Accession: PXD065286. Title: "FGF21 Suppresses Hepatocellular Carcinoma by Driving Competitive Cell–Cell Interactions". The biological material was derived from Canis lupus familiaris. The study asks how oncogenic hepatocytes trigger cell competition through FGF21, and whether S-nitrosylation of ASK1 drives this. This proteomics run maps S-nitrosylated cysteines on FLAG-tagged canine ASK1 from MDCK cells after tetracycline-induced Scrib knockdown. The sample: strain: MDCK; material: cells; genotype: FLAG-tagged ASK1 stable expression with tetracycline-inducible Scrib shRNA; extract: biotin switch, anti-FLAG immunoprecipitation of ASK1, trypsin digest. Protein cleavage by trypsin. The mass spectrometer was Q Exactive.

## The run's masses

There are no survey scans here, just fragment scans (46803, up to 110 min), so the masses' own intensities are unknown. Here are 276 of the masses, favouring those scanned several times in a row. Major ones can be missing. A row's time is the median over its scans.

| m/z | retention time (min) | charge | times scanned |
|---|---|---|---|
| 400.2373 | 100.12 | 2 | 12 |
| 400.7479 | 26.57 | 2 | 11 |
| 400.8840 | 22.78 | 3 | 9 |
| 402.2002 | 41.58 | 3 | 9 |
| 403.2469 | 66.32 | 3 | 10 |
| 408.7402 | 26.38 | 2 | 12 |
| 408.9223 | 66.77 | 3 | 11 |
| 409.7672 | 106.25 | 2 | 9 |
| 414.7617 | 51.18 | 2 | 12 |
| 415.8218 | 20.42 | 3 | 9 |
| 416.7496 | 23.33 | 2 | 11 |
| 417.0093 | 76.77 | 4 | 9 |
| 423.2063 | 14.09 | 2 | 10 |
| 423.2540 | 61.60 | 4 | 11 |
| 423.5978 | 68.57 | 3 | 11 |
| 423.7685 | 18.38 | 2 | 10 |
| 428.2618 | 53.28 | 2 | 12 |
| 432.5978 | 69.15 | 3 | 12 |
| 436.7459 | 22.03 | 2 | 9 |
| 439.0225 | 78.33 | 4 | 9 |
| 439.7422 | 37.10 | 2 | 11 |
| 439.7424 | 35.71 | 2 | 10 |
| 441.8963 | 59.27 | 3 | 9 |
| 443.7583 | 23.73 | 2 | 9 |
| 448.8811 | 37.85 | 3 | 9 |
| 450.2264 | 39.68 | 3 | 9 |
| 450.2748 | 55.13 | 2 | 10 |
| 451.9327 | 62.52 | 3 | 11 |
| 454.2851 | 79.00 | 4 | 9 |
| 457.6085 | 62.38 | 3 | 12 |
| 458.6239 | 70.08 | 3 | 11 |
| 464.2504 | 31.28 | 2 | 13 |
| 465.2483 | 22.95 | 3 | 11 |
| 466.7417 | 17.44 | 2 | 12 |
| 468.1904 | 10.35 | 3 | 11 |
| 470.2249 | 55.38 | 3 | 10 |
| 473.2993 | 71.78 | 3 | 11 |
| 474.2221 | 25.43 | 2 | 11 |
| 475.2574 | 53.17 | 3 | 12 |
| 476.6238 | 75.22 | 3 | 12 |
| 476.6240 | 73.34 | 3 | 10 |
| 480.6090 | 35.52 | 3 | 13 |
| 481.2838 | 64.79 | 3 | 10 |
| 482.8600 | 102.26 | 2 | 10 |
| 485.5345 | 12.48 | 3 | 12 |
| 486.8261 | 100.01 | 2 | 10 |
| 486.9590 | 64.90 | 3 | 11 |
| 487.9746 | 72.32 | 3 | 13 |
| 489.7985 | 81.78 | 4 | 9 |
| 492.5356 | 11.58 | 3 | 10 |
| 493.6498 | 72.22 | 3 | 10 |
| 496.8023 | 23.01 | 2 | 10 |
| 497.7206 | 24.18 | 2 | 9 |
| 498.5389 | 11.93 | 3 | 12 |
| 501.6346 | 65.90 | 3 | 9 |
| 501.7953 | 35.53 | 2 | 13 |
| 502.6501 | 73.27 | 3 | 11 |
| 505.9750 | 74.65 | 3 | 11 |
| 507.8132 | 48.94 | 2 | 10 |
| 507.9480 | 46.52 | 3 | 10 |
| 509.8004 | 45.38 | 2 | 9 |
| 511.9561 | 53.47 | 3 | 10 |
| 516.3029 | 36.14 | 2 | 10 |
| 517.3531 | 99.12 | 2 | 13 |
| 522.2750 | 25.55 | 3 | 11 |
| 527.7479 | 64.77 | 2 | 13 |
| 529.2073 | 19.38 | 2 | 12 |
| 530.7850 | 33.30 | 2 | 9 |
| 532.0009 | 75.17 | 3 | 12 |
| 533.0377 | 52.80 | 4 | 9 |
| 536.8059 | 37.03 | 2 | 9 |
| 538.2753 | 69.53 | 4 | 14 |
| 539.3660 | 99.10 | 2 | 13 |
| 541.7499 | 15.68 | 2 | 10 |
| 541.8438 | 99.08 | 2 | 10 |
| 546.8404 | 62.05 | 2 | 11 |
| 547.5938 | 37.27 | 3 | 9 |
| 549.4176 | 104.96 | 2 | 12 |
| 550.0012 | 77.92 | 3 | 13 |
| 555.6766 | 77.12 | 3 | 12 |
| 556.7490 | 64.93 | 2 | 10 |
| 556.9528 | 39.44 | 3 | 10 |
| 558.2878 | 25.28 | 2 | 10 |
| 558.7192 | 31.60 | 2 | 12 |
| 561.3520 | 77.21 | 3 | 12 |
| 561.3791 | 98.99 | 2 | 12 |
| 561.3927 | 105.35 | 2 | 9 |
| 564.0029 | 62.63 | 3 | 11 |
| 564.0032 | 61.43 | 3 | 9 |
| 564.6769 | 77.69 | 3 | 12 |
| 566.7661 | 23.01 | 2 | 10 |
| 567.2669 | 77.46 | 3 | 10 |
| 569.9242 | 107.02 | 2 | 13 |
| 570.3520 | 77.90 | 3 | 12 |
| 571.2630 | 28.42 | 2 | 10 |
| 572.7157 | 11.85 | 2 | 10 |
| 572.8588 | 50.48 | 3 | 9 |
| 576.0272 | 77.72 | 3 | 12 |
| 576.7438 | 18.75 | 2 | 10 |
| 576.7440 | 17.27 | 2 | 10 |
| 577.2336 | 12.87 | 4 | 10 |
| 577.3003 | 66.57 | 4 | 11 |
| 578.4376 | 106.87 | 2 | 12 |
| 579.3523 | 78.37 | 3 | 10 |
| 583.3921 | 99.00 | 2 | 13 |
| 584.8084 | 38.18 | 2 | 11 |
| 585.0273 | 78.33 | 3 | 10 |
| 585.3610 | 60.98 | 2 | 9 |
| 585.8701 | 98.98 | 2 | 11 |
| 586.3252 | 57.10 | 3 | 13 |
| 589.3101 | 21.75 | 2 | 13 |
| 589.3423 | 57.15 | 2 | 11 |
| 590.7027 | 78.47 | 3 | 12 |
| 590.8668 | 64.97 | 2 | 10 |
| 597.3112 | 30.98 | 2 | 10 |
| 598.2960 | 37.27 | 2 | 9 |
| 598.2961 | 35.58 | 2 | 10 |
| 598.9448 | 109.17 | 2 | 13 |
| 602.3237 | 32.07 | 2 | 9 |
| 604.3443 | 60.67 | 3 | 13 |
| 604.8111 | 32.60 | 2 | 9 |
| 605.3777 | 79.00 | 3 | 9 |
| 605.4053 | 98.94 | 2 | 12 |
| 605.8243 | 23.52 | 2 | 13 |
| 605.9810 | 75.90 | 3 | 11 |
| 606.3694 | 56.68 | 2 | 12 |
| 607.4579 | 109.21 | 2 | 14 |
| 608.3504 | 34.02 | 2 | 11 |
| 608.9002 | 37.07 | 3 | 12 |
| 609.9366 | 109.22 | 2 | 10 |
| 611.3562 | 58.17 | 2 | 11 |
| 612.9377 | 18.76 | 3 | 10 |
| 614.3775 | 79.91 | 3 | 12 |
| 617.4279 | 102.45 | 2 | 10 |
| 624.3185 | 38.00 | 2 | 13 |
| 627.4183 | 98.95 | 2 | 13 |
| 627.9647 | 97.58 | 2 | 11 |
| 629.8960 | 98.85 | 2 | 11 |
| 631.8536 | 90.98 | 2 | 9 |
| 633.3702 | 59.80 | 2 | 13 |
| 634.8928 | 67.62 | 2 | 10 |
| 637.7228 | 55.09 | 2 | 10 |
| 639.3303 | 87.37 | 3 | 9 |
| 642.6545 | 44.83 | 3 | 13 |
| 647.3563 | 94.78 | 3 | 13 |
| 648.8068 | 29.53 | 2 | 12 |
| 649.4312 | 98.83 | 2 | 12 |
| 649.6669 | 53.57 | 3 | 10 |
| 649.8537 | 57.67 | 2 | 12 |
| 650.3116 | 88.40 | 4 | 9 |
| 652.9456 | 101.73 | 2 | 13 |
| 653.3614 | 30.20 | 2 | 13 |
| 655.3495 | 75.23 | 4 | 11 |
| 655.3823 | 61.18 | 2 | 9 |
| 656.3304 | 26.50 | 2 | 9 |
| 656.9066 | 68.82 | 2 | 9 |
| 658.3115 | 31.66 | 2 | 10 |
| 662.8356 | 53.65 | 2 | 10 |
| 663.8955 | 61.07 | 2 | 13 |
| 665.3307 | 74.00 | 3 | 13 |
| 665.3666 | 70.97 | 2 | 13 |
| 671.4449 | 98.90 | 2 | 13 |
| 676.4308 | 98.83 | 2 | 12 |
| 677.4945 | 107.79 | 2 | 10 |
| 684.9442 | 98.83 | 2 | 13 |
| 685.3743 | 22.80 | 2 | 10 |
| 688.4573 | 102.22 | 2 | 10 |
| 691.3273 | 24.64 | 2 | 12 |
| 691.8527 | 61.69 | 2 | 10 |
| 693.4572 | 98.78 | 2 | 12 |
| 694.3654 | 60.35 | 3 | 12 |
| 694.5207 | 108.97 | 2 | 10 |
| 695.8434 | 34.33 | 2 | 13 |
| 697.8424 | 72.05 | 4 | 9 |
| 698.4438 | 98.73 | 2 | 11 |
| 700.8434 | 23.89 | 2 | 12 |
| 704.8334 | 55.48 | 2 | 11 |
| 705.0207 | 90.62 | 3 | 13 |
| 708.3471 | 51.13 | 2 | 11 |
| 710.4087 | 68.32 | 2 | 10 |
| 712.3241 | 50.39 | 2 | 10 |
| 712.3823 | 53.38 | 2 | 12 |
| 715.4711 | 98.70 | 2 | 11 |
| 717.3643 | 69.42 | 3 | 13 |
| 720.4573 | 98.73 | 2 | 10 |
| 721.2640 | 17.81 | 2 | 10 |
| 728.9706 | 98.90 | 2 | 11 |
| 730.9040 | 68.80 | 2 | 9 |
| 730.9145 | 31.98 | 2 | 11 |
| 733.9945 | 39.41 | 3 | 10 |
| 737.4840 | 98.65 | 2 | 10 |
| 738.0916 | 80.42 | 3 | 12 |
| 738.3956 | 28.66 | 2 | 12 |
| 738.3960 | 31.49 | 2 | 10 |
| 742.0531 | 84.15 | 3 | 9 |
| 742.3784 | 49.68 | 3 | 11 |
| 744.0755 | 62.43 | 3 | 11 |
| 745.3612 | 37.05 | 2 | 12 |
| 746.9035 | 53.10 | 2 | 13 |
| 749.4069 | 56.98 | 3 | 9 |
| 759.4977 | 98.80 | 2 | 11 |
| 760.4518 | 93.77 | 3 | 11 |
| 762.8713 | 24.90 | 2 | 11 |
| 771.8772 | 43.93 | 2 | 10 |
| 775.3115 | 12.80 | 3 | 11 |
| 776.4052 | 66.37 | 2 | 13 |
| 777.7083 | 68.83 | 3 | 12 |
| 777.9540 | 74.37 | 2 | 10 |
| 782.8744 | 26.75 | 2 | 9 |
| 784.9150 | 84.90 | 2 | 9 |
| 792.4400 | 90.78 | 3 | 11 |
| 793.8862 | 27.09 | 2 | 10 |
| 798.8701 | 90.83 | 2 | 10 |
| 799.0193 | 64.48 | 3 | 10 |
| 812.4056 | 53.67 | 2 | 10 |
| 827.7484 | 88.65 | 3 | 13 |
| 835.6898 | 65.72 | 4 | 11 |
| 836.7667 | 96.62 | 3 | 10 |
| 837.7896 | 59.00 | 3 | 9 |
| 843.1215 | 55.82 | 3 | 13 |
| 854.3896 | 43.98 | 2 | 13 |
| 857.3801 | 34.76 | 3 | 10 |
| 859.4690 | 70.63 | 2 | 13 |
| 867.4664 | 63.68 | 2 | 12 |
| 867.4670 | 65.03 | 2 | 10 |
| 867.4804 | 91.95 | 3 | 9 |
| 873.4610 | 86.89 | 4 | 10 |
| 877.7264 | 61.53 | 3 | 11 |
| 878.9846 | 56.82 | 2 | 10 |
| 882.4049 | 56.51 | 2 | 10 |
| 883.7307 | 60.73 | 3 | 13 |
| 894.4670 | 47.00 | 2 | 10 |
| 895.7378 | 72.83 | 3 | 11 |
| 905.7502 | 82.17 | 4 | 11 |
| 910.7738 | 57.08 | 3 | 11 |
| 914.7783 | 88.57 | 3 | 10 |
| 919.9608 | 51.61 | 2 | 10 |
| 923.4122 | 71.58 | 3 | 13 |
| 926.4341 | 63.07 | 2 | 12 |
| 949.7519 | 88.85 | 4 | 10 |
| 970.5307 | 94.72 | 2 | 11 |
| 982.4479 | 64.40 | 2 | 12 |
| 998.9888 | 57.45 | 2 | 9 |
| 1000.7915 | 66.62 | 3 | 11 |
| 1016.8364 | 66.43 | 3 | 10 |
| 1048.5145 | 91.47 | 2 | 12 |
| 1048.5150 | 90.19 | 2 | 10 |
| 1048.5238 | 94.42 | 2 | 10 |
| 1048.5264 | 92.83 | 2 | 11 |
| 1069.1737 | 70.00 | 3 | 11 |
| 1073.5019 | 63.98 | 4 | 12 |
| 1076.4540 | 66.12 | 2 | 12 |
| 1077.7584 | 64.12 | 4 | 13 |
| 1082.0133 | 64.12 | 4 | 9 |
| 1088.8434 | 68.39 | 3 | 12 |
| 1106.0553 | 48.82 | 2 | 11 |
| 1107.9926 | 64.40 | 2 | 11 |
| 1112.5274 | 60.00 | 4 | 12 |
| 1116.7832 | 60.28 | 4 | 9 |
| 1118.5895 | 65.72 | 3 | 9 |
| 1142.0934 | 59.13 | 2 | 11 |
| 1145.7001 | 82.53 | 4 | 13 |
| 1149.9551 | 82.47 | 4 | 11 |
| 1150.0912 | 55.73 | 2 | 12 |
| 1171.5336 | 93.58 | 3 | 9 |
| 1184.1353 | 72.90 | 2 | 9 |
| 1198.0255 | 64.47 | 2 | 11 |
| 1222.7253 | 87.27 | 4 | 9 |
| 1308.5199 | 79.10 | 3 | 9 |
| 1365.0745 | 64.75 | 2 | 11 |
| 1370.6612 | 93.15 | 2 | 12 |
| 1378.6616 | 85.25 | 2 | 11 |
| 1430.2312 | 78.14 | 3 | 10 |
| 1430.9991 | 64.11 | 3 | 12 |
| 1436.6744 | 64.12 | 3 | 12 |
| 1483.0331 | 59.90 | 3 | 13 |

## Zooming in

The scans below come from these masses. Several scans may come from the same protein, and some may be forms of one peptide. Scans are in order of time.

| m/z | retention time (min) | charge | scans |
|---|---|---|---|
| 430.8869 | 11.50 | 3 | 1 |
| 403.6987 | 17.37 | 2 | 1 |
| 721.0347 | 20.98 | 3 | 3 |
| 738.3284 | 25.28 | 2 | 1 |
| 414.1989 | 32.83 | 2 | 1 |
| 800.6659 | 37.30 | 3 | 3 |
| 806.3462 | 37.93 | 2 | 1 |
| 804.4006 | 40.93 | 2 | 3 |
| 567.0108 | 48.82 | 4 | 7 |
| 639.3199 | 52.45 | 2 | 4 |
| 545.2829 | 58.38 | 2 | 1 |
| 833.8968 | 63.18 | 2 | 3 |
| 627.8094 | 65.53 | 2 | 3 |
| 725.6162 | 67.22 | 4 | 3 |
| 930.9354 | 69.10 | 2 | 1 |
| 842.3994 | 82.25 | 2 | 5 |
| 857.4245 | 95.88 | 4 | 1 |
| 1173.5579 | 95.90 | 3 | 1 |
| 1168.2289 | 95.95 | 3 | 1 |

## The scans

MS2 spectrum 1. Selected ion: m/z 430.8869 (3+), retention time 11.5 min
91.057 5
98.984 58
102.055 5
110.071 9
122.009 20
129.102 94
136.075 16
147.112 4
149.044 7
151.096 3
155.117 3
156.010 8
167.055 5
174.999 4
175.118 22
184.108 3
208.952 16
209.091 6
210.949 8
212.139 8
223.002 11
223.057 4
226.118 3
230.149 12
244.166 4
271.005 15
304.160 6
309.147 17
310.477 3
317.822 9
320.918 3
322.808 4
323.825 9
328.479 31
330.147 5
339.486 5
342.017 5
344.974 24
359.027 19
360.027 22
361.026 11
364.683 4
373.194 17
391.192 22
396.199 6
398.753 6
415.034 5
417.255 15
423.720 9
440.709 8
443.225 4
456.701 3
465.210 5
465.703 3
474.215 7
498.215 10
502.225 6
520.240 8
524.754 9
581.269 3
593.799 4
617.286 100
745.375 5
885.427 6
Candidate: unidentified

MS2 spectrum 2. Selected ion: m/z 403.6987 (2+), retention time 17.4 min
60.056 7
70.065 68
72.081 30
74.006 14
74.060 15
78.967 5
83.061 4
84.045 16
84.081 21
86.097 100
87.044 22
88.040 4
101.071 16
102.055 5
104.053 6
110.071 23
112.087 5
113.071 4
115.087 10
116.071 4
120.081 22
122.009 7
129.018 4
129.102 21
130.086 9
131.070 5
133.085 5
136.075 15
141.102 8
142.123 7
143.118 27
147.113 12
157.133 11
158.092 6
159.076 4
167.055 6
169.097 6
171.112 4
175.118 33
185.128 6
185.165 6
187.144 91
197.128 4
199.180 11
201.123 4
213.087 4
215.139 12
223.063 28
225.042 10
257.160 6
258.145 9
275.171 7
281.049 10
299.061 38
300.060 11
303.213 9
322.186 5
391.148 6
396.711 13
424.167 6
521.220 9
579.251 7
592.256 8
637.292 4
Candidate: TIAPC[+45.9877]QK
Assignment confidence: very likely
Also possible: -
Annotation: 147.113 (y1), 275.171 (y2), 424.167 (y3), 521.220 (y4), 592.256 (y5), 215.139 (b2), 129.102 (y1-H2O), 130.086 (y1-NH3), 257.160 (y2-H2O), 258.145 (y2-NH3), 197.128 (b2-H2O), 74.060 (a1), 187.144 (a2), 70.065 (immonium P), 84.045 (immonium Q-NH3), 84.081 (immonium K-NH3), 86.097 (immonium L/I), 101.071 (immonium Q)

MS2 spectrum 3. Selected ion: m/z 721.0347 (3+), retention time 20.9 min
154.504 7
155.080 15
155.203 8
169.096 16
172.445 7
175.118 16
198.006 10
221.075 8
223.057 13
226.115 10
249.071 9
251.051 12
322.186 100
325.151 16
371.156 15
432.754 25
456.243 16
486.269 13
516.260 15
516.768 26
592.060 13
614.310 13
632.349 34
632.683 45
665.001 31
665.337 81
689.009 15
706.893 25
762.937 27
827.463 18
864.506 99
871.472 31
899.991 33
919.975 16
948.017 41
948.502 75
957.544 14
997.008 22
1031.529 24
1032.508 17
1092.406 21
Candidate: PAPGSELQRPPS(ph)PPAAQKPR
Assignment confidence: likely
Also possible: -
Annotation: 175.118 (y1), 864.506 (y8), 432.754 (y8++), 516.260 (y9++), 919.975 (y16++), 997.008 (y18++), 665.001 (y18+++), 1032.508 (y19++), 169.096 (b2), 762.937 (y14-H3PO4++), 827.463 (y15-H3PO4++), 948.017 (y18-H3PO4++), 371.156 (internal PGSE)

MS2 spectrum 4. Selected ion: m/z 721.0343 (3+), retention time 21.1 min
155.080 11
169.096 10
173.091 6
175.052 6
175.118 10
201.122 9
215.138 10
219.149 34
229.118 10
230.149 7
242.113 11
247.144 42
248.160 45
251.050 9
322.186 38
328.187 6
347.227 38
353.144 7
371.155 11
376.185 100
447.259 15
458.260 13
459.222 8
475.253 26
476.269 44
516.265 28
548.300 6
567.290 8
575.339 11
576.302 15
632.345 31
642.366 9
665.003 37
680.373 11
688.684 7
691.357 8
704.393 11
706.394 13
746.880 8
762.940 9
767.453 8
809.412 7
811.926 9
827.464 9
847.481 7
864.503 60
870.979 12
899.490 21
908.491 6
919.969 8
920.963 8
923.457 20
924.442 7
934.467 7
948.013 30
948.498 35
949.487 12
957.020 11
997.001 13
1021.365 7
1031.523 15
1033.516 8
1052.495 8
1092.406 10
Candidate: PAPGSELQRPPS(ph)PPAAQKPR
Assignment confidence: very likely
Also possible: -
Annotation: 175.118 (y1), 767.453 (y7), 864.503 (y8), 691.357 (y12++), 811.926 (y14++), 919.969 (y16++), 997.001 (y18++), 665.003 (y18+++), 688.684 (y19+++), 169.096 (b2), 847.481 (y8-NH3), 642.366 (y12-H3PO4++), 706.394 (y13-H3PO4++), 746.880 (y13-NH3++), 762.940 (y14-H3PO4++), 827.464 (y15-H3PO4++), 870.979 (y16-H3PO4++), 899.490 (y17-H3PO4++), 948.013 (y18-H3PO4++), 242.113 (internal PGS), 371.155 (internal PGSE)

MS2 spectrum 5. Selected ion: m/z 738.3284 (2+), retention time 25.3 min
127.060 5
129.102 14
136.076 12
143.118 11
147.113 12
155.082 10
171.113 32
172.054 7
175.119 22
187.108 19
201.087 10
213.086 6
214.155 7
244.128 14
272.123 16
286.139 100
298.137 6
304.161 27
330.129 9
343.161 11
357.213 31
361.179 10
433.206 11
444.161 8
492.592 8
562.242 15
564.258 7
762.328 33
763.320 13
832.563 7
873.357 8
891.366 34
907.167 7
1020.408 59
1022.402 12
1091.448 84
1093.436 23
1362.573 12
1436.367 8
Candidate: LGDVAEEAEEEER
Assignment confidence: near certain
Also possible: -
Annotation: 175.119 (y1), 304.161 (y2), 433.206 (y3), 562.242 (y4), 762.328 (y6), 891.366 (y7), 1020.408 (y8), 1091.448 (y9), 1362.573 (y12), 171.113 (b2), 286.139 (b3), 873.357 (y7-H2O), 143.118 (a2), 201.087 (internal AE), 272.123 (internal GDV), 330.129 (internal AEE), 343.161 (internal GDVA)

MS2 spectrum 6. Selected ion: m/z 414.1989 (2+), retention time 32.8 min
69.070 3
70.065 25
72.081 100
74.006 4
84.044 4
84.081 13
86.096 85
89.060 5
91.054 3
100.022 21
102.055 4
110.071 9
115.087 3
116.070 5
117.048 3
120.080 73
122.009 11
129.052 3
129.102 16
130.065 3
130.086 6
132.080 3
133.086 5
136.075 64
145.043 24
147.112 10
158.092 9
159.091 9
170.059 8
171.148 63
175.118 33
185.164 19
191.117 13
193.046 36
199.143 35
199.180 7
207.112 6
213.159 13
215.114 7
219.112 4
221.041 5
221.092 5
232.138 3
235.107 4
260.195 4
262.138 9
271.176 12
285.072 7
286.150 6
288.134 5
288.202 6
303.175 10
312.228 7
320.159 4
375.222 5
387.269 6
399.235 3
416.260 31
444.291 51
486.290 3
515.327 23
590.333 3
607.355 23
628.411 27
Candidate: AC[+45.9877]YGVLR
Assignment confidence: very likely
Also possible: -
Annotation: 175.118 (y1), 288.202 (y2), 387.269 (y3), 444.291 (y4), 607.355 (y5), 221.041 (b2), 158.092 (y1-NH3), 271.176 (y2-NH3), 590.333 (y5-NH3), 193.046 (a2), 185.164 (internal VL-CO), 213.159 (internal VL), 221.092 (internal YG), 320.159 (internal YGV), 72.081 (immonium V), 86.096 (immonium L/I), 136.075 (immonium Y)
Apparently also in the isolation window: VVLVLAGR, charge 2, m/z 413.78; its peaks: 199.143 (b2), 232.138 (y2), 303.175 (y3), 312.228 (b3), 416.260 (y4), 515.327 (y5), 628.411 (y6)

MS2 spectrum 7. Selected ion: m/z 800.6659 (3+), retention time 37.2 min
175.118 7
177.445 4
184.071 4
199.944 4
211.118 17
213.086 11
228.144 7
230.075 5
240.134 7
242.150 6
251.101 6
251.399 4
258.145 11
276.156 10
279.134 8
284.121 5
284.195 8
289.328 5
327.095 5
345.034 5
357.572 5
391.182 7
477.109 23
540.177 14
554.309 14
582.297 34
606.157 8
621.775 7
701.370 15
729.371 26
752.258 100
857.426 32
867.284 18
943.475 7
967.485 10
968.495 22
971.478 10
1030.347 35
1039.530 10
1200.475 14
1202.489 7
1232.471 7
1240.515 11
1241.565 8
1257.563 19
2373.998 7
Candidate: ARPEGAFQNNDGLYDPDC[+45.9877]DEK
Assignment confidence: very likely
Also possible: -
Annotation: 276.156 (y2), 391.182 (y3), 540.177 (y4), 752.258 (y6), 867.284 (y7), 1030.347 (y8), 228.144 (b2), 582.297 (b6), 729.371 (b7), 857.426 (b8), 971.478 (b9), 1257.563 (b12), 258.145 (y2-H2O), 211.118 (b2-NH3), 1240.515 (b12-NH3), 701.370 (a7), 943.475 (a9), 213.086 (internal DP), 230.075 (internal ND), 477.109 (internal DPDC[+45.9877])

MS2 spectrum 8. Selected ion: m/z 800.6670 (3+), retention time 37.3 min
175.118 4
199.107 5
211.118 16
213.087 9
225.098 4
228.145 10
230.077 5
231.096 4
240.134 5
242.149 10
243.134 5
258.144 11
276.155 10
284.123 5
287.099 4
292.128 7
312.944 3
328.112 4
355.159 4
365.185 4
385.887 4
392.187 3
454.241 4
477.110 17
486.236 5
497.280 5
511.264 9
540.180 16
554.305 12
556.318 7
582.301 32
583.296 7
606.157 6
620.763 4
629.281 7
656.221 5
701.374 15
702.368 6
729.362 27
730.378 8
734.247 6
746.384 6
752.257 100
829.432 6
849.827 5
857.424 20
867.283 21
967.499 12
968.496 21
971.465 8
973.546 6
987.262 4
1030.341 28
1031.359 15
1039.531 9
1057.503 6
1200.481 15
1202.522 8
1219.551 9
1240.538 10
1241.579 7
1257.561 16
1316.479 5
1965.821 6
Same precursor as scan 7 and at about the same time. The peaks in common include that scan's b8, b9, b12, y2, y4, y6, y7 and y8.
Candidate: ARPEGAFQNNDGLYDPDC[+45.9877]DEK
Assignment confidence: very likely
Also possible: -
Annotation: 276.155 (y2), 540.180 (y4), 328.112 (y5++), 752.257 (y6), 867.283 (y7), 1030.341 (y8), 228.145 (b2), 454.241 (b4), 511.264 (b5), 582.301 (b6), 729.362 (b7), 365.185 (b7++), 857.424 (b8), 971.465 (b9), 486.236 (b9++), 1257.561 (b12), 629.281 (b12++), 258.144 (y2-H2O), 734.247 (y6-H2O), 211.118 (b2-NH3), 1240.538 (b12-NH3), 620.763 (b12-NH3++), 554.305 (a6), 701.374 (a7), 829.432 (a8), 213.087 (internal DP), 230.077 (internal ND), 284.123 (internal PEG), 287.099 (internal NDG), 355.159 (internal PEGA), 477.110 (internal DPDC[+45.9877])

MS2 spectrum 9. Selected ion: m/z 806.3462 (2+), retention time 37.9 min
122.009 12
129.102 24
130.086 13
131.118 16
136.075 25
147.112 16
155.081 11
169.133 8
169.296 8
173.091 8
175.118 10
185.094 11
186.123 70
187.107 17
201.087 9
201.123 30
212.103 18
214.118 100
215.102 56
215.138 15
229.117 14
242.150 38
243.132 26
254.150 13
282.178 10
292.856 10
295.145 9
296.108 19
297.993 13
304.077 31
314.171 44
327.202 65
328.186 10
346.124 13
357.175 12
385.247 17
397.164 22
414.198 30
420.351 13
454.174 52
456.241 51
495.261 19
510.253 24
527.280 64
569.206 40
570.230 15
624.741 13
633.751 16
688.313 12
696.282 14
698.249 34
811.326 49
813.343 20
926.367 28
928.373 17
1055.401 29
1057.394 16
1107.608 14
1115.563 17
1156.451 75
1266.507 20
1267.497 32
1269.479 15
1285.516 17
Candidate: VDIQTEDLEDGTC[+45.9877]K
Assignment confidence: very likely
Also possible: -
Annotation: 147.112 (y1), 296.108 (y2), 397.164 (y3), 454.174 (y4), 569.206 (y5), 698.249 (y6), 811.326 (y7), 926.367 (y8), 1055.401 (y9), 1156.451 (y10), 215.102 (b2), 328.186 (b3), 456.241 (b4), 129.102 (y1-H2O), 130.086 (y1-NH3), 1266.507 (y11-H2O), 1267.497 (y11-NH3), 633.751 (y11-H2O++), 187.107 (a2), 346.124 (internal TED), 357.175 (internal DIQ)

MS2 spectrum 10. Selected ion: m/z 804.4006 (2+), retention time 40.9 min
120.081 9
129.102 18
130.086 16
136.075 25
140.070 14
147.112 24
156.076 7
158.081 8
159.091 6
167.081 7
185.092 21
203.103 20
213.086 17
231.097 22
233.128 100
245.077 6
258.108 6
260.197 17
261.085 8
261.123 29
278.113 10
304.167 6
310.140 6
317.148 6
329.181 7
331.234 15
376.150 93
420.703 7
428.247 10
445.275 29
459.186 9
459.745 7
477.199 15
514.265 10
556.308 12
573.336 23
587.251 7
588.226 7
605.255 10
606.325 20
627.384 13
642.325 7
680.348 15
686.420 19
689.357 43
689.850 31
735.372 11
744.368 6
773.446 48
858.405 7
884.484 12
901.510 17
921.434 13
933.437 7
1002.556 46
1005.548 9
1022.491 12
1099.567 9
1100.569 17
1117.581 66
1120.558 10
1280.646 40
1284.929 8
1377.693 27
Candidate: ETPYDTQSLQNALK
Assignment confidence: near certain
Also possible: -
Annotation: 147.112 (y1), 260.197 (y2), 331.234 (y3), 445.275 (y4), 573.336 (y5), 686.420 (y6), 773.446 (y7), 901.510 (y8), 1002.556 (y9), 1117.581 (y10), 1280.646 (y11), 1377.693 (y12), 689.357 (y12++), 231.097 (b2), 129.102 (y1-H2O), 130.086 (y1-NH3), 428.247 (y4-NH3), 556.308 (y5-NH3), 884.484 (y8-NH3), 1099.567 (y10-H2O), 1100.569 (y10-NH3), 680.348 (y12-H2O++), 213.086 (b2-H2O), 310.140 (b3-H2O), 588.226 (b5-H2O), 203.103 (a2), 233.128 (internal PY-CO), 261.123 (internal PY), 329.181 (internal QSL), 376.150 (internal PYD), 477.199 (internal TPYD), 605.255 (internal PYDTQ), 136.075 (immonium Y)

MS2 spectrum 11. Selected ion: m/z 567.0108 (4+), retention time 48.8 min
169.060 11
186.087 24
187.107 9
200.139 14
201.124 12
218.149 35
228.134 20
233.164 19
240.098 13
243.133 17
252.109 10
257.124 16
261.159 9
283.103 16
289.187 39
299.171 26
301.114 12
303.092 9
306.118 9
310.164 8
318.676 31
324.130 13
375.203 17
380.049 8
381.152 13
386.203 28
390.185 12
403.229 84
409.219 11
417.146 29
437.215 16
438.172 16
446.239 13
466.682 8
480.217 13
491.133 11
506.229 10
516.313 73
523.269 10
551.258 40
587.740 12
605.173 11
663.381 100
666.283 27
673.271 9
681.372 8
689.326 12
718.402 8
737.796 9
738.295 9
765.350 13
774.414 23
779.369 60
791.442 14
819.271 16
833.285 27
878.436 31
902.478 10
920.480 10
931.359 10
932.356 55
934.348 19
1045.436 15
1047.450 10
Candidate: no reliable match

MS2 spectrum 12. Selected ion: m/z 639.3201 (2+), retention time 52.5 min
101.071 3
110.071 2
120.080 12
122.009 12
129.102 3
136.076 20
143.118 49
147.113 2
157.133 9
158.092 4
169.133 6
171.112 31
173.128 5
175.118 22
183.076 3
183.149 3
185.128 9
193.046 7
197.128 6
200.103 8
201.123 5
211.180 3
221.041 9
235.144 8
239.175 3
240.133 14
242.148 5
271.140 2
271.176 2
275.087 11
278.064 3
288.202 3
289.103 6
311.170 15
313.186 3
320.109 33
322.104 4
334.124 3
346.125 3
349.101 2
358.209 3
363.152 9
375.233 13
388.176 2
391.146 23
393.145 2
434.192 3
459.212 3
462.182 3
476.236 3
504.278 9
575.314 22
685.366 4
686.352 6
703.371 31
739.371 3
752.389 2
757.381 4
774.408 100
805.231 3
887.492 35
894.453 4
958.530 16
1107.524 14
Candidate: GLC[+45.9877]AIAQAESLR
Assignment confidence: very likely
Also possible: -
Annotation: 175.118 (y1), 288.202 (y2), 375.233 (y3), 504.278 (y4), 575.314 (y5), 703.371 (y6), 774.408 (y7), 887.492 (y8), 958.530 (y9), 1107.524 (y10), 171.112 (b2), 320.109 (b3), 391.146 (b4), 158.092 (y1-NH3), 271.176 (y2-NH3), 358.209 (y3-NH3), 685.366 (y6-H2O), 686.352 (y6-NH3), 757.381 (y7-NH3), 143.118 (a2), 363.152 (a4), 157.133 (internal AI-CO), 173.128 (internal SL-CO), 185.128 (internal AI), 193.046 (internal C[+45.9877]A-CO), 200.103 (internal AQ), 201.123 (internal SL), 221.041 (internal C[+45.9877]A), 271.140 (internal AQA), 313.186 (internal IAQ), 334.124 (internal LC[+45.9877]A), 101.071 (immonium Q)

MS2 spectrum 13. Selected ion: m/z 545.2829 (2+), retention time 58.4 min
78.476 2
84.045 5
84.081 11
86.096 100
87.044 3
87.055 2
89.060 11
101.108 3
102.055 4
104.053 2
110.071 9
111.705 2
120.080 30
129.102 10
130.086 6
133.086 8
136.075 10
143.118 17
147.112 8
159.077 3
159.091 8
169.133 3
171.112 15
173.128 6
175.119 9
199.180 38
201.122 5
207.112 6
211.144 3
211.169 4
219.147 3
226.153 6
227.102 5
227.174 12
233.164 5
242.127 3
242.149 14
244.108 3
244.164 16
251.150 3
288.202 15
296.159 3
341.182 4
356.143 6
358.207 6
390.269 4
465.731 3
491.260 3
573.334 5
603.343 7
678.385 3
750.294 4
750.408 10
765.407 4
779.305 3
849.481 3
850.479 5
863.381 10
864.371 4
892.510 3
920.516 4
Candidate: IILC[+45.9877]GWNPK
Assignment confidence: very likely
Also possible: -
Annotation: 147.112 (y1), 244.164 (y2), 358.207 (y3), 750.294 (y6), 863.381 (y7), 227.174 (b2), 129.102 (y1-H2O), 130.086 (y1-NH3), 226.153 (y2-H2O), 341.182 (y3-NH3), 199.180 (a2), 244.108 (internal GW), 84.081 (immonium K-NH3), 86.096 (immonium L/I), 87.055 (immonium N), 101.108 (immonium K), 159.091 (immonium W)

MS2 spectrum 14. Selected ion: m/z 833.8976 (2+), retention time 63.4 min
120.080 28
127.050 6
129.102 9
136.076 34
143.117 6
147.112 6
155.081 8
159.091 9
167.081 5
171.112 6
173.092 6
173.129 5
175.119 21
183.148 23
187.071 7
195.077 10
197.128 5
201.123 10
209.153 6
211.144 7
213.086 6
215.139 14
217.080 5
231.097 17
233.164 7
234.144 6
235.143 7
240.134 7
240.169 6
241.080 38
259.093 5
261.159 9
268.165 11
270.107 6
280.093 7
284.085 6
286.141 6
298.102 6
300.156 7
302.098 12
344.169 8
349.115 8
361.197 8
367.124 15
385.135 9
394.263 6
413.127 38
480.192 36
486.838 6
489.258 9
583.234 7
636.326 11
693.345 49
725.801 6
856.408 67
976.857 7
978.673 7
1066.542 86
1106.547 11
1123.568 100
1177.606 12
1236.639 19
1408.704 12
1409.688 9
Candidate: EEGDLGPIYGFQWR
Assignment confidence: near certain
Also possible: -
Annotation: 175.119 (y1), 361.197 (y2), 489.258 (y3), 636.326 (y4), 693.345 (y5), 856.408 (y6), 1066.542 (y8), 1123.568 (y9), 1236.639 (y10), 1408.704 (y12), 259.093 (b2), 344.169 (y2-NH3), 1106.547 (y9-NH3), 241.080 (b2-H2O), 298.102 (b3-H2O), 413.127 (b4-H2O), 583.234 (b6-H2O), 231.097 (a2), 143.117 (internal LG-CO), 155.081 (internal GP), 171.112 (internal LG), 183.148 (internal PI-CO), 187.071 (internal EG), 211.144 (internal PI), 268.165 (internal LGP), 286.141 (internal GDL), 302.098 (internal EGD), 120.080 (immonium F), 136.076 (immonium Y), 159.091 (immonium W)

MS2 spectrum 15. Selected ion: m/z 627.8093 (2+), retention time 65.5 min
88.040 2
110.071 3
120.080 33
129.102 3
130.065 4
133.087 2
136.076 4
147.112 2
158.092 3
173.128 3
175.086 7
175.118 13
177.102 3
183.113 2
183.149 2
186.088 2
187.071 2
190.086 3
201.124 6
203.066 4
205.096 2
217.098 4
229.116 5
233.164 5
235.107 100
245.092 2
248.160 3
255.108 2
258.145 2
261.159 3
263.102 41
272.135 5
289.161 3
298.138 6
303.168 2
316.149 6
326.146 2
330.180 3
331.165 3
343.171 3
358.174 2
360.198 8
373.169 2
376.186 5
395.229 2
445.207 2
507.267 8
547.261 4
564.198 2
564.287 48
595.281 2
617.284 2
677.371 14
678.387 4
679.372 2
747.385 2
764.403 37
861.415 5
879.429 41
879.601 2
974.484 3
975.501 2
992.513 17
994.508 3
Candidate: DFLDSLGFANR
Assignment confidence: near certain
Also possible: -
Annotation: 175.118 (y1), 289.161 (y2), 360.198 (y3), 507.267 (y4), 564.287 (y5), 677.371 (y6), 764.403 (y7), 879.429 (y8), 992.513 (y9), 263.102 (b2), 376.186 (b3), 158.092 (y1-NH3), 272.135 (y2-NH3), 343.171 (y3-NH3), 547.261 (y5-NH3), 861.415 (y8-H2O), 245.092 (b2-H2O), 358.174 (b3-H2O), 88.040 (a1), 235.107 (a2), 173.128 (internal SL-CO), 177.102 (internal GF-CO), 183.113 (internal SL-H2O), 186.088 (internal AN), 201.124 (internal SL), 203.066 (internal DS), 205.096 (internal GF), 229.116 (internal LD), 233.164 (internal FL-CO), 258.145 (internal SLG), 261.159 (internal FL), 298.138 (internal LDS-H2O), 316.149 (internal LDS), 373.169 (internal DSLG), 120.080 (immonium F)

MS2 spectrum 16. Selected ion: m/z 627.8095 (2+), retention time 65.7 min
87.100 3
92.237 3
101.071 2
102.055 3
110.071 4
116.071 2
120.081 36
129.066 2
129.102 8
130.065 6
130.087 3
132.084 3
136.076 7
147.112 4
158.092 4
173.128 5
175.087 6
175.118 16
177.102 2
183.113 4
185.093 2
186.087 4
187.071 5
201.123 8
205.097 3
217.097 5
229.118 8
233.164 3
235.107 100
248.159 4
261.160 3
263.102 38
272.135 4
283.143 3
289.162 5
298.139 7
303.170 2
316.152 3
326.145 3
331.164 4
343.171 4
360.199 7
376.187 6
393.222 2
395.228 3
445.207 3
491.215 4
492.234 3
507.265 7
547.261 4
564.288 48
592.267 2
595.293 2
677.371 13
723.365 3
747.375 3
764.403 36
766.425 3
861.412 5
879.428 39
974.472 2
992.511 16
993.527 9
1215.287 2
The same precursor as scan 15 and at about the same time. Recurring here: scan 15's y2, y3, y4, y5, y6, y7, y8 and y9.
Candidate: DFLDSLGFANR
Assignment confidence: near certain
Also possible: -
Annotation: 175.118 (y1), 289.162 (y2), 360.199 (y3), 507.265 (y4), 564.288 (y5), 677.371 (y6), 764.403 (y7), 879.428 (y8), 992.511 (y9), 263.102 (b2), 376.187 (b3), 491.215 (b4), 158.092 (y1-NH3), 272.135 (y2-NH3), 343.171 (y3-NH3), 547.261 (y5-NH3), 747.375 (y7-NH3), 861.412 (y8-H2O), 235.107 (a2), 173.128 (internal SL-CO), 177.102 (internal GF-CO), 183.113 (internal SL-H2O), 186.087 (internal AN), 201.123 (internal SL), 205.097 (internal GF), 229.118 (internal LD), 233.164 (internal FL-CO), 261.160 (internal FL), 298.139 (internal LDS-H2O), 316.152 (internal LDS), 120.081 (immonium F)

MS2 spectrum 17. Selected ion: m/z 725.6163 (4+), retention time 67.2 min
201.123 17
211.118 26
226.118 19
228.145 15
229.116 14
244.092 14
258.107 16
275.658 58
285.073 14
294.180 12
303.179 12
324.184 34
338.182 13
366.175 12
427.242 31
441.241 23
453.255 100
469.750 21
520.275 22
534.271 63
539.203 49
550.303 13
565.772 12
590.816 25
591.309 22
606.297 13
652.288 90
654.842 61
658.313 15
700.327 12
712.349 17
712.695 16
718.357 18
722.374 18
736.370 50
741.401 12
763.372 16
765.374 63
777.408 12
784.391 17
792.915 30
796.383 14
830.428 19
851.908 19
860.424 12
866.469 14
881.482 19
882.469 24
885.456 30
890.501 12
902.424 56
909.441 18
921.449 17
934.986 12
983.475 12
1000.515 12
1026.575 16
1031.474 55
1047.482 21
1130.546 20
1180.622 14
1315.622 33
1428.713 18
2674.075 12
Candidate: ARPQPPPHGELQYLGQVEHILSC[+45.9877]GAR
Assignment confidence: very likely
Also possible: -
Annotation: 303.179 (y3), 539.203 (y5), 652.288 (y6), 765.374 (y7), 902.424 (y8), 1031.474 (y9), 1130.546 (y10), 565.772 (y10++), 1315.622 (y12), 658.313 (y12++), 1428.713 (y13), 796.383 (y14++), 860.424 (y15++), 228.145 (b2), 453.255 (b4), 550.303 (b5), 275.658 (b5++), 324.184 (b6++), 881.482 (b8), 441.241 (b8++), 469.750 (b9++), 534.271 (b10++), 1180.622 (b11), 590.816 (b11++), 654.842 (b12++), 736.370 (b13++), 792.915 (b14++), 885.456 (b16++), 934.986 (b17++), 851.908 (y15-NH3++), 211.118 (b2-NH3), 784.391 (b14-NH3++), 201.123 (internal LS), 226.118 (internal PQ), 229.116 (internal VE), 366.175 (internal VEH)

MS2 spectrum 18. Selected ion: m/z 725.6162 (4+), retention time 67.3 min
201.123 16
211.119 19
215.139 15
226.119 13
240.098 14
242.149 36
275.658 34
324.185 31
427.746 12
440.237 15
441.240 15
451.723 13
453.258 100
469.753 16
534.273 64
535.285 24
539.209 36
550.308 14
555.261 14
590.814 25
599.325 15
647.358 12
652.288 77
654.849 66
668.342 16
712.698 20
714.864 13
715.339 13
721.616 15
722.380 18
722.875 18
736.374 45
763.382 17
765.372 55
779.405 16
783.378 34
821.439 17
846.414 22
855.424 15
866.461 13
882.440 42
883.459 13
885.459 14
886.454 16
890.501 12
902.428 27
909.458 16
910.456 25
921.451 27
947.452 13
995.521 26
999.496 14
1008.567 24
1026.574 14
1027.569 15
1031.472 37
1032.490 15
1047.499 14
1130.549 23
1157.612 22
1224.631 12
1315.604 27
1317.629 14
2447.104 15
The same precursor as scan 17 and at about the same time. The peaks in common include scan 17's b16++, y5, y6, y7, y8, y9, y10 and y12.
Candidate: ARPQPPPHGELQYLGQVEHILSC[+45.9877]GAR
Assignment confidence: very likely
Also possible: -
Annotation: 539.209 (y5), 652.288 (y6), 765.372 (y7), 902.428 (y8), 451.723 (y8++), 1031.472 (y9), 1130.549 (y10), 1315.604 (y12), 714.864 (y13++), 453.258 (b4), 550.308 (b5), 275.658 (b5++), 647.358 (b6), 324.185 (b6++), 441.240 (b8++), 469.753 (b9++), 534.273 (b10++), 590.814 (b11++), 654.849 (b12++), 736.374 (b13++), 821.439 (b15++), 885.459 (b16++), 999.496 (b18++), 1224.631 (b22++), 211.119 (b2-NH3), 921.451 (b9-NH3), 201.123 (internal LS), 226.119 (internal PQ), 242.149 (internal LQ)

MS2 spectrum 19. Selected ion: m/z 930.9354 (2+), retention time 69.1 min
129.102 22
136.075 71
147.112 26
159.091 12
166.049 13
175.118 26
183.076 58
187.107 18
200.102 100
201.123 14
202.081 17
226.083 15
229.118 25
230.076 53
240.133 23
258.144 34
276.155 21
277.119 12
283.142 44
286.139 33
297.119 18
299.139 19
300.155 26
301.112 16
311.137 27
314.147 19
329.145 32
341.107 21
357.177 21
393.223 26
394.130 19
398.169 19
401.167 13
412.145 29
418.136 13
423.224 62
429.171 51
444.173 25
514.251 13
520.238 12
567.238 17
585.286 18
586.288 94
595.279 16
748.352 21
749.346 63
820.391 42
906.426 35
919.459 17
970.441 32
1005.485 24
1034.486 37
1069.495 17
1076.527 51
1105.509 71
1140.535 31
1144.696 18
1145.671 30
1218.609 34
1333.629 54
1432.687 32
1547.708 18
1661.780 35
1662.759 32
Candidate: AQNDVDIADVAYYFEK
Assignment confidence: near certain
Also possible: -
Annotation: 147.112 (y1), 276.155 (y2), 423.224 (y3), 586.288 (y4), 749.346 (y5), 820.391 (y6), 919.459 (y7), 1034.486 (y8), 1105.509 (y9), 1218.609 (y10), 1333.629 (y11), 1432.687 (y12), 1547.708 (y13), 1661.780 (y14), 200.102 (b2), 314.147 (b3), 429.171 (b4), 129.102 (y1-H2O), 258.144 (y2-H2O), 183.076 (b2-NH3), 297.119 (b3-NH3), 412.145 (b4-NH3), 201.123 (internal DI-CO), 202.081 (internal ND-CO), 229.118 (internal DI), 230.076 (internal ND), 277.119 (internal FE), 283.142 (internal YF-CO), 286.139 (internal ADV), 300.155 (internal DIA), 311.137 (internal YF), 329.145 (internal NDV), 357.177 (internal ADVA), 398.169 (internal AYY), 444.173 (internal NDVD), 136.075 (immonium Y)

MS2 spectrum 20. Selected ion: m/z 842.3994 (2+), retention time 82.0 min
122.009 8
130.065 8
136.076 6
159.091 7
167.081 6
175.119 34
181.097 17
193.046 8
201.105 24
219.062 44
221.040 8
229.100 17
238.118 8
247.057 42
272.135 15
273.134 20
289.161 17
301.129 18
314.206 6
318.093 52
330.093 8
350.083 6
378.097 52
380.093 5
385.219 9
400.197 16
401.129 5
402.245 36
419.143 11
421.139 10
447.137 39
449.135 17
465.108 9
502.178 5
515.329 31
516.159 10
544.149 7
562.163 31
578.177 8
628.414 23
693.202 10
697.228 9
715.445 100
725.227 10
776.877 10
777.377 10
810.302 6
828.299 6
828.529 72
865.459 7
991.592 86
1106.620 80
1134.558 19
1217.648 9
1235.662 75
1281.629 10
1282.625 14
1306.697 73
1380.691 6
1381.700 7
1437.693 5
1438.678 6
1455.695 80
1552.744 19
Candidate: no peptide assigned

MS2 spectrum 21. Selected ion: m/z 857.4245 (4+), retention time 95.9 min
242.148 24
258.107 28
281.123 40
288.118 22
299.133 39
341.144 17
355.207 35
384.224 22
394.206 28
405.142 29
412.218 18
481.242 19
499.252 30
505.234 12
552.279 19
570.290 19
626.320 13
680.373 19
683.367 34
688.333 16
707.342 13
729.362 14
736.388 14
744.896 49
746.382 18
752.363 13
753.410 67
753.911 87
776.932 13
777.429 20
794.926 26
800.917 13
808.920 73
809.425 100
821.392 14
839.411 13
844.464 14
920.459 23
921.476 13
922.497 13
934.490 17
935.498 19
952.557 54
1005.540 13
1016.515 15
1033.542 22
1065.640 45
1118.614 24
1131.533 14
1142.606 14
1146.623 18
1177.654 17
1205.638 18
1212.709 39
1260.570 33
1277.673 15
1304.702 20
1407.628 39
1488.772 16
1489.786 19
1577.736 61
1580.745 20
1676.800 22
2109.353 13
Candidate: FQSAAIGALQEASEAYLVGLFEDTNLC[+45.9877]AIHAK
Assignment confidence: very likely
Also possible: -
Annotation: 355.207 (y3), 688.333 (y6), 1016.515 (y9), 1131.533 (y10), 1260.570 (y11), 1407.628 (y12), 1577.736 (y14), 1676.800 (y15), 505.234 (b5), 746.382 (b8), 752.363 (y13-NH3++), 729.362 (b8-NH3)

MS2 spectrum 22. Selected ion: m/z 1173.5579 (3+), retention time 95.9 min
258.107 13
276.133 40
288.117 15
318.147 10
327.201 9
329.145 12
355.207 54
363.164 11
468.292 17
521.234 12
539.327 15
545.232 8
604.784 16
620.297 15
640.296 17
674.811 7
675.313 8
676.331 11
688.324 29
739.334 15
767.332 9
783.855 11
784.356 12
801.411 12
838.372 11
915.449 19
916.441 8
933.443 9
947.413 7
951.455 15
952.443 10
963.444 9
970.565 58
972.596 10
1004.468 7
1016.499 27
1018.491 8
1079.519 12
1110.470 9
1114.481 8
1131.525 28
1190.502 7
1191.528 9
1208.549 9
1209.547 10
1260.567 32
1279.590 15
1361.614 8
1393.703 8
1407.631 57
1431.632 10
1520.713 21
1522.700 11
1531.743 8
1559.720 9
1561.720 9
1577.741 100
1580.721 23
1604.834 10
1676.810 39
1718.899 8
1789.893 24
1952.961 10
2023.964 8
Candidate: FQSSAVM[+15.9949]ALQEASEAYLVGLFEDTNLC[+45.9877]AIHAK
Assignment confidence: very likely
Also possible: -
Annotation: 355.207 (y3), 468.292 (y4), 539.327 (y5), 688.324 (y6), 801.411 (y7), 915.449 (y8), 1016.499 (y9), 1131.525 (y10), 1260.567 (y11), 1407.631 (y12), 1520.713 (y13), 1577.741 (y14), 1676.810 (y15), 1789.893 (y16), 1952.961 (y17), 2023.964 (y18), 276.133 (b2), 363.164 (b3), 521.234 (b5), 620.297 (b6), 767.332 (b7), 838.372 (b8), 951.455 (b9), 1079.519 (b10), 1208.549 (b11), 1279.590 (b12), 1559.720 (y14-H2O), 933.443 (b9-H2O), 1191.528 (b11-NH3), 258.107 (internal QE), 288.117 (internal EAS), 318.147 (internal AVM[+15.9949]), 329.145 (internal QEA), 1209.547 (b11 isotope)

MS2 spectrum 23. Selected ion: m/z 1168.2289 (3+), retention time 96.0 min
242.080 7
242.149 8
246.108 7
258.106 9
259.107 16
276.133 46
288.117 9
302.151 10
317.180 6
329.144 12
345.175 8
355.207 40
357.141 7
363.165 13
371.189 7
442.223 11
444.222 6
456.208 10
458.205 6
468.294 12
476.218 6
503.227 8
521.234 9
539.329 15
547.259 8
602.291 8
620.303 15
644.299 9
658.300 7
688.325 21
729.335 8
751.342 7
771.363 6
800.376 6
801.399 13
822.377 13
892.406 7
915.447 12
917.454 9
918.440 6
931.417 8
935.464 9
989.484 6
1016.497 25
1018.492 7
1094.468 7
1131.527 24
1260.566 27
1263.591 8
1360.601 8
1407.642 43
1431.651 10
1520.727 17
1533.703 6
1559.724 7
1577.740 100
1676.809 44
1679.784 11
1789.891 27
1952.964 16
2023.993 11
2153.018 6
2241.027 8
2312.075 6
Compared with scan 22, the neutral mass is about 15.99 Da lighter. Recurring here: scan 22's y11, y12, y13, y14, y15, y16, y17 and y18. Moved by the same mass: scan 22's b7 to 751.342, b8 to 822.377, b9 to 935.464, b12 to 1263.591.
Candidate: FQSSAVMALQEASEAYLVGLFEDTNLC[+45.9877]AIHAK
Assignment confidence: very likely
Also possible: -
Annotation: 355.207 (y3), 468.294 (y4), 539.329 (y5), 688.325 (y6), 801.399 (y7), 915.447 (y8), 1016.497 (y9), 1131.527 (y10), 1260.566 (y11), 1407.642 (y12), 1520.727 (y13), 1577.740 (y14), 1676.809 (y15), 1789.891 (y16), 1952.964 (y17), 2023.993 (y18), 2153.018 (y19), 276.133 (b2), 363.165 (b3), 521.234 (b5), 620.303 (b6), 751.342 (b7), 822.377 (b8), 935.464 (b9), 1263.591 (b12), 1559.724 (y14-H2O), 259.107 (b2-NH3), 503.227 (b5-H2O), 602.291 (b6-H2O), 917.454 (b9-H2O), 918.440 (b9-NH3), 242.149 (internal LQ), 246.108 (internal SSA), 258.106 (internal QE), 288.117 (internal EAS), 302.151 (internal AVM), 329.144 (internal QEA), 345.175 (internal SSAV), 371.189 (internal LQE)

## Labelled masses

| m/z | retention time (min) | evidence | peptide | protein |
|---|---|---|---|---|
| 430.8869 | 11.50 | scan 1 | unknown | - |
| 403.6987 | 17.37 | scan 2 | TIAPC[+45.9877]QK | Stress-70 protein, mitochondrial (A0A8C0SP21) |
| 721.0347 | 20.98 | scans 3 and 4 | PAPGSELQRPPS(ph)PPAAQKPR | TYMS |
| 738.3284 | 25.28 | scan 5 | LGDVAEEAEEEER | Ribosome biogenesis protein BRX1 homolog (A0A8C0M2S1) |
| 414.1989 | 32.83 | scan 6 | AC[+45.9877]YGVLR | RPS3 |
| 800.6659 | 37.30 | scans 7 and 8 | ARPEGAFQNNDGLYDPDC[+45.9877]DEK | Epithelial cell adhesion molecule (A0A8C0SCE1) |
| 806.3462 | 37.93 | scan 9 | VDIQTEDLEDGTC[+45.9877]K | FLNB |
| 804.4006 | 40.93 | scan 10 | ETPYDTQSLQNALK | Epithelial cell adhesion molecule (A0A8C0SCE1) |
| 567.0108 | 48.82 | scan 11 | unknown | - |
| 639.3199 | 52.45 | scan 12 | GLC[+45.9877]AIAQAESLR | RPS3 |
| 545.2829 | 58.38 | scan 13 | IILC[+45.9877]GWNPK | TYMS |
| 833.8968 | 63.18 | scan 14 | EEGDLGPIYGFQWR | TYMS |
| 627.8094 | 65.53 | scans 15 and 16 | DFLDSLGFANR | TYMS |
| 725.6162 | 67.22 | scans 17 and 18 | ARPQPPPHGELQYLGQVEHILSC[+45.9877]GAR | TYMS |
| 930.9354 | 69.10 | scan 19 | AQNDVDIADVAYYFEK | Epithelial cell adhesion molecule (A0A8C0SCE1) |
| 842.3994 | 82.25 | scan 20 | unknown | - |
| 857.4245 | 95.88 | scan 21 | FQSAAIGALQEASEAYLVGLFEDTNLC[+45.9877]AIHAK | a variant or close relative of H3C13 |
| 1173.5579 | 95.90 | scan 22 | FQSSAVM[+15.9949]ALQEASEAYLVGLFEDTNLC[+45.9877]AIHAK | H3C13 |
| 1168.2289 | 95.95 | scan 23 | FQSSAVMALQEASEAYLVGLFEDTNLC[+45.9877]AIHAK | H3C13 |

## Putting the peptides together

- Scans 4, 13, 14, 15, 16, 17 and 18: 5 peptides of Thymidylate synthase (TYMS, A0A8C0PYK6). These scans cover residues 2-47, 117-141 and 178-186 of its 314 residues. Scan 3 may belong here too.
- Scans 6 and 12: 2 peptides of Small ribosomal subunit protein uS3 (RPS3, E2RH47). These scans cover residues 95-106 and 118-124 of its 243 residues.
- Scans 7, 8, 10 and 19: 3 peptides of Epithelial cell adhesion molecule (A0A8C0SCE1). These scans cover residues 308-328, 380-393 and 429-444 of its 540 residues.
- Scans 21, 22 and 23: 2 peptides of Histone H3 (H3C13, A0A8C0QMM4) or of its close relatives.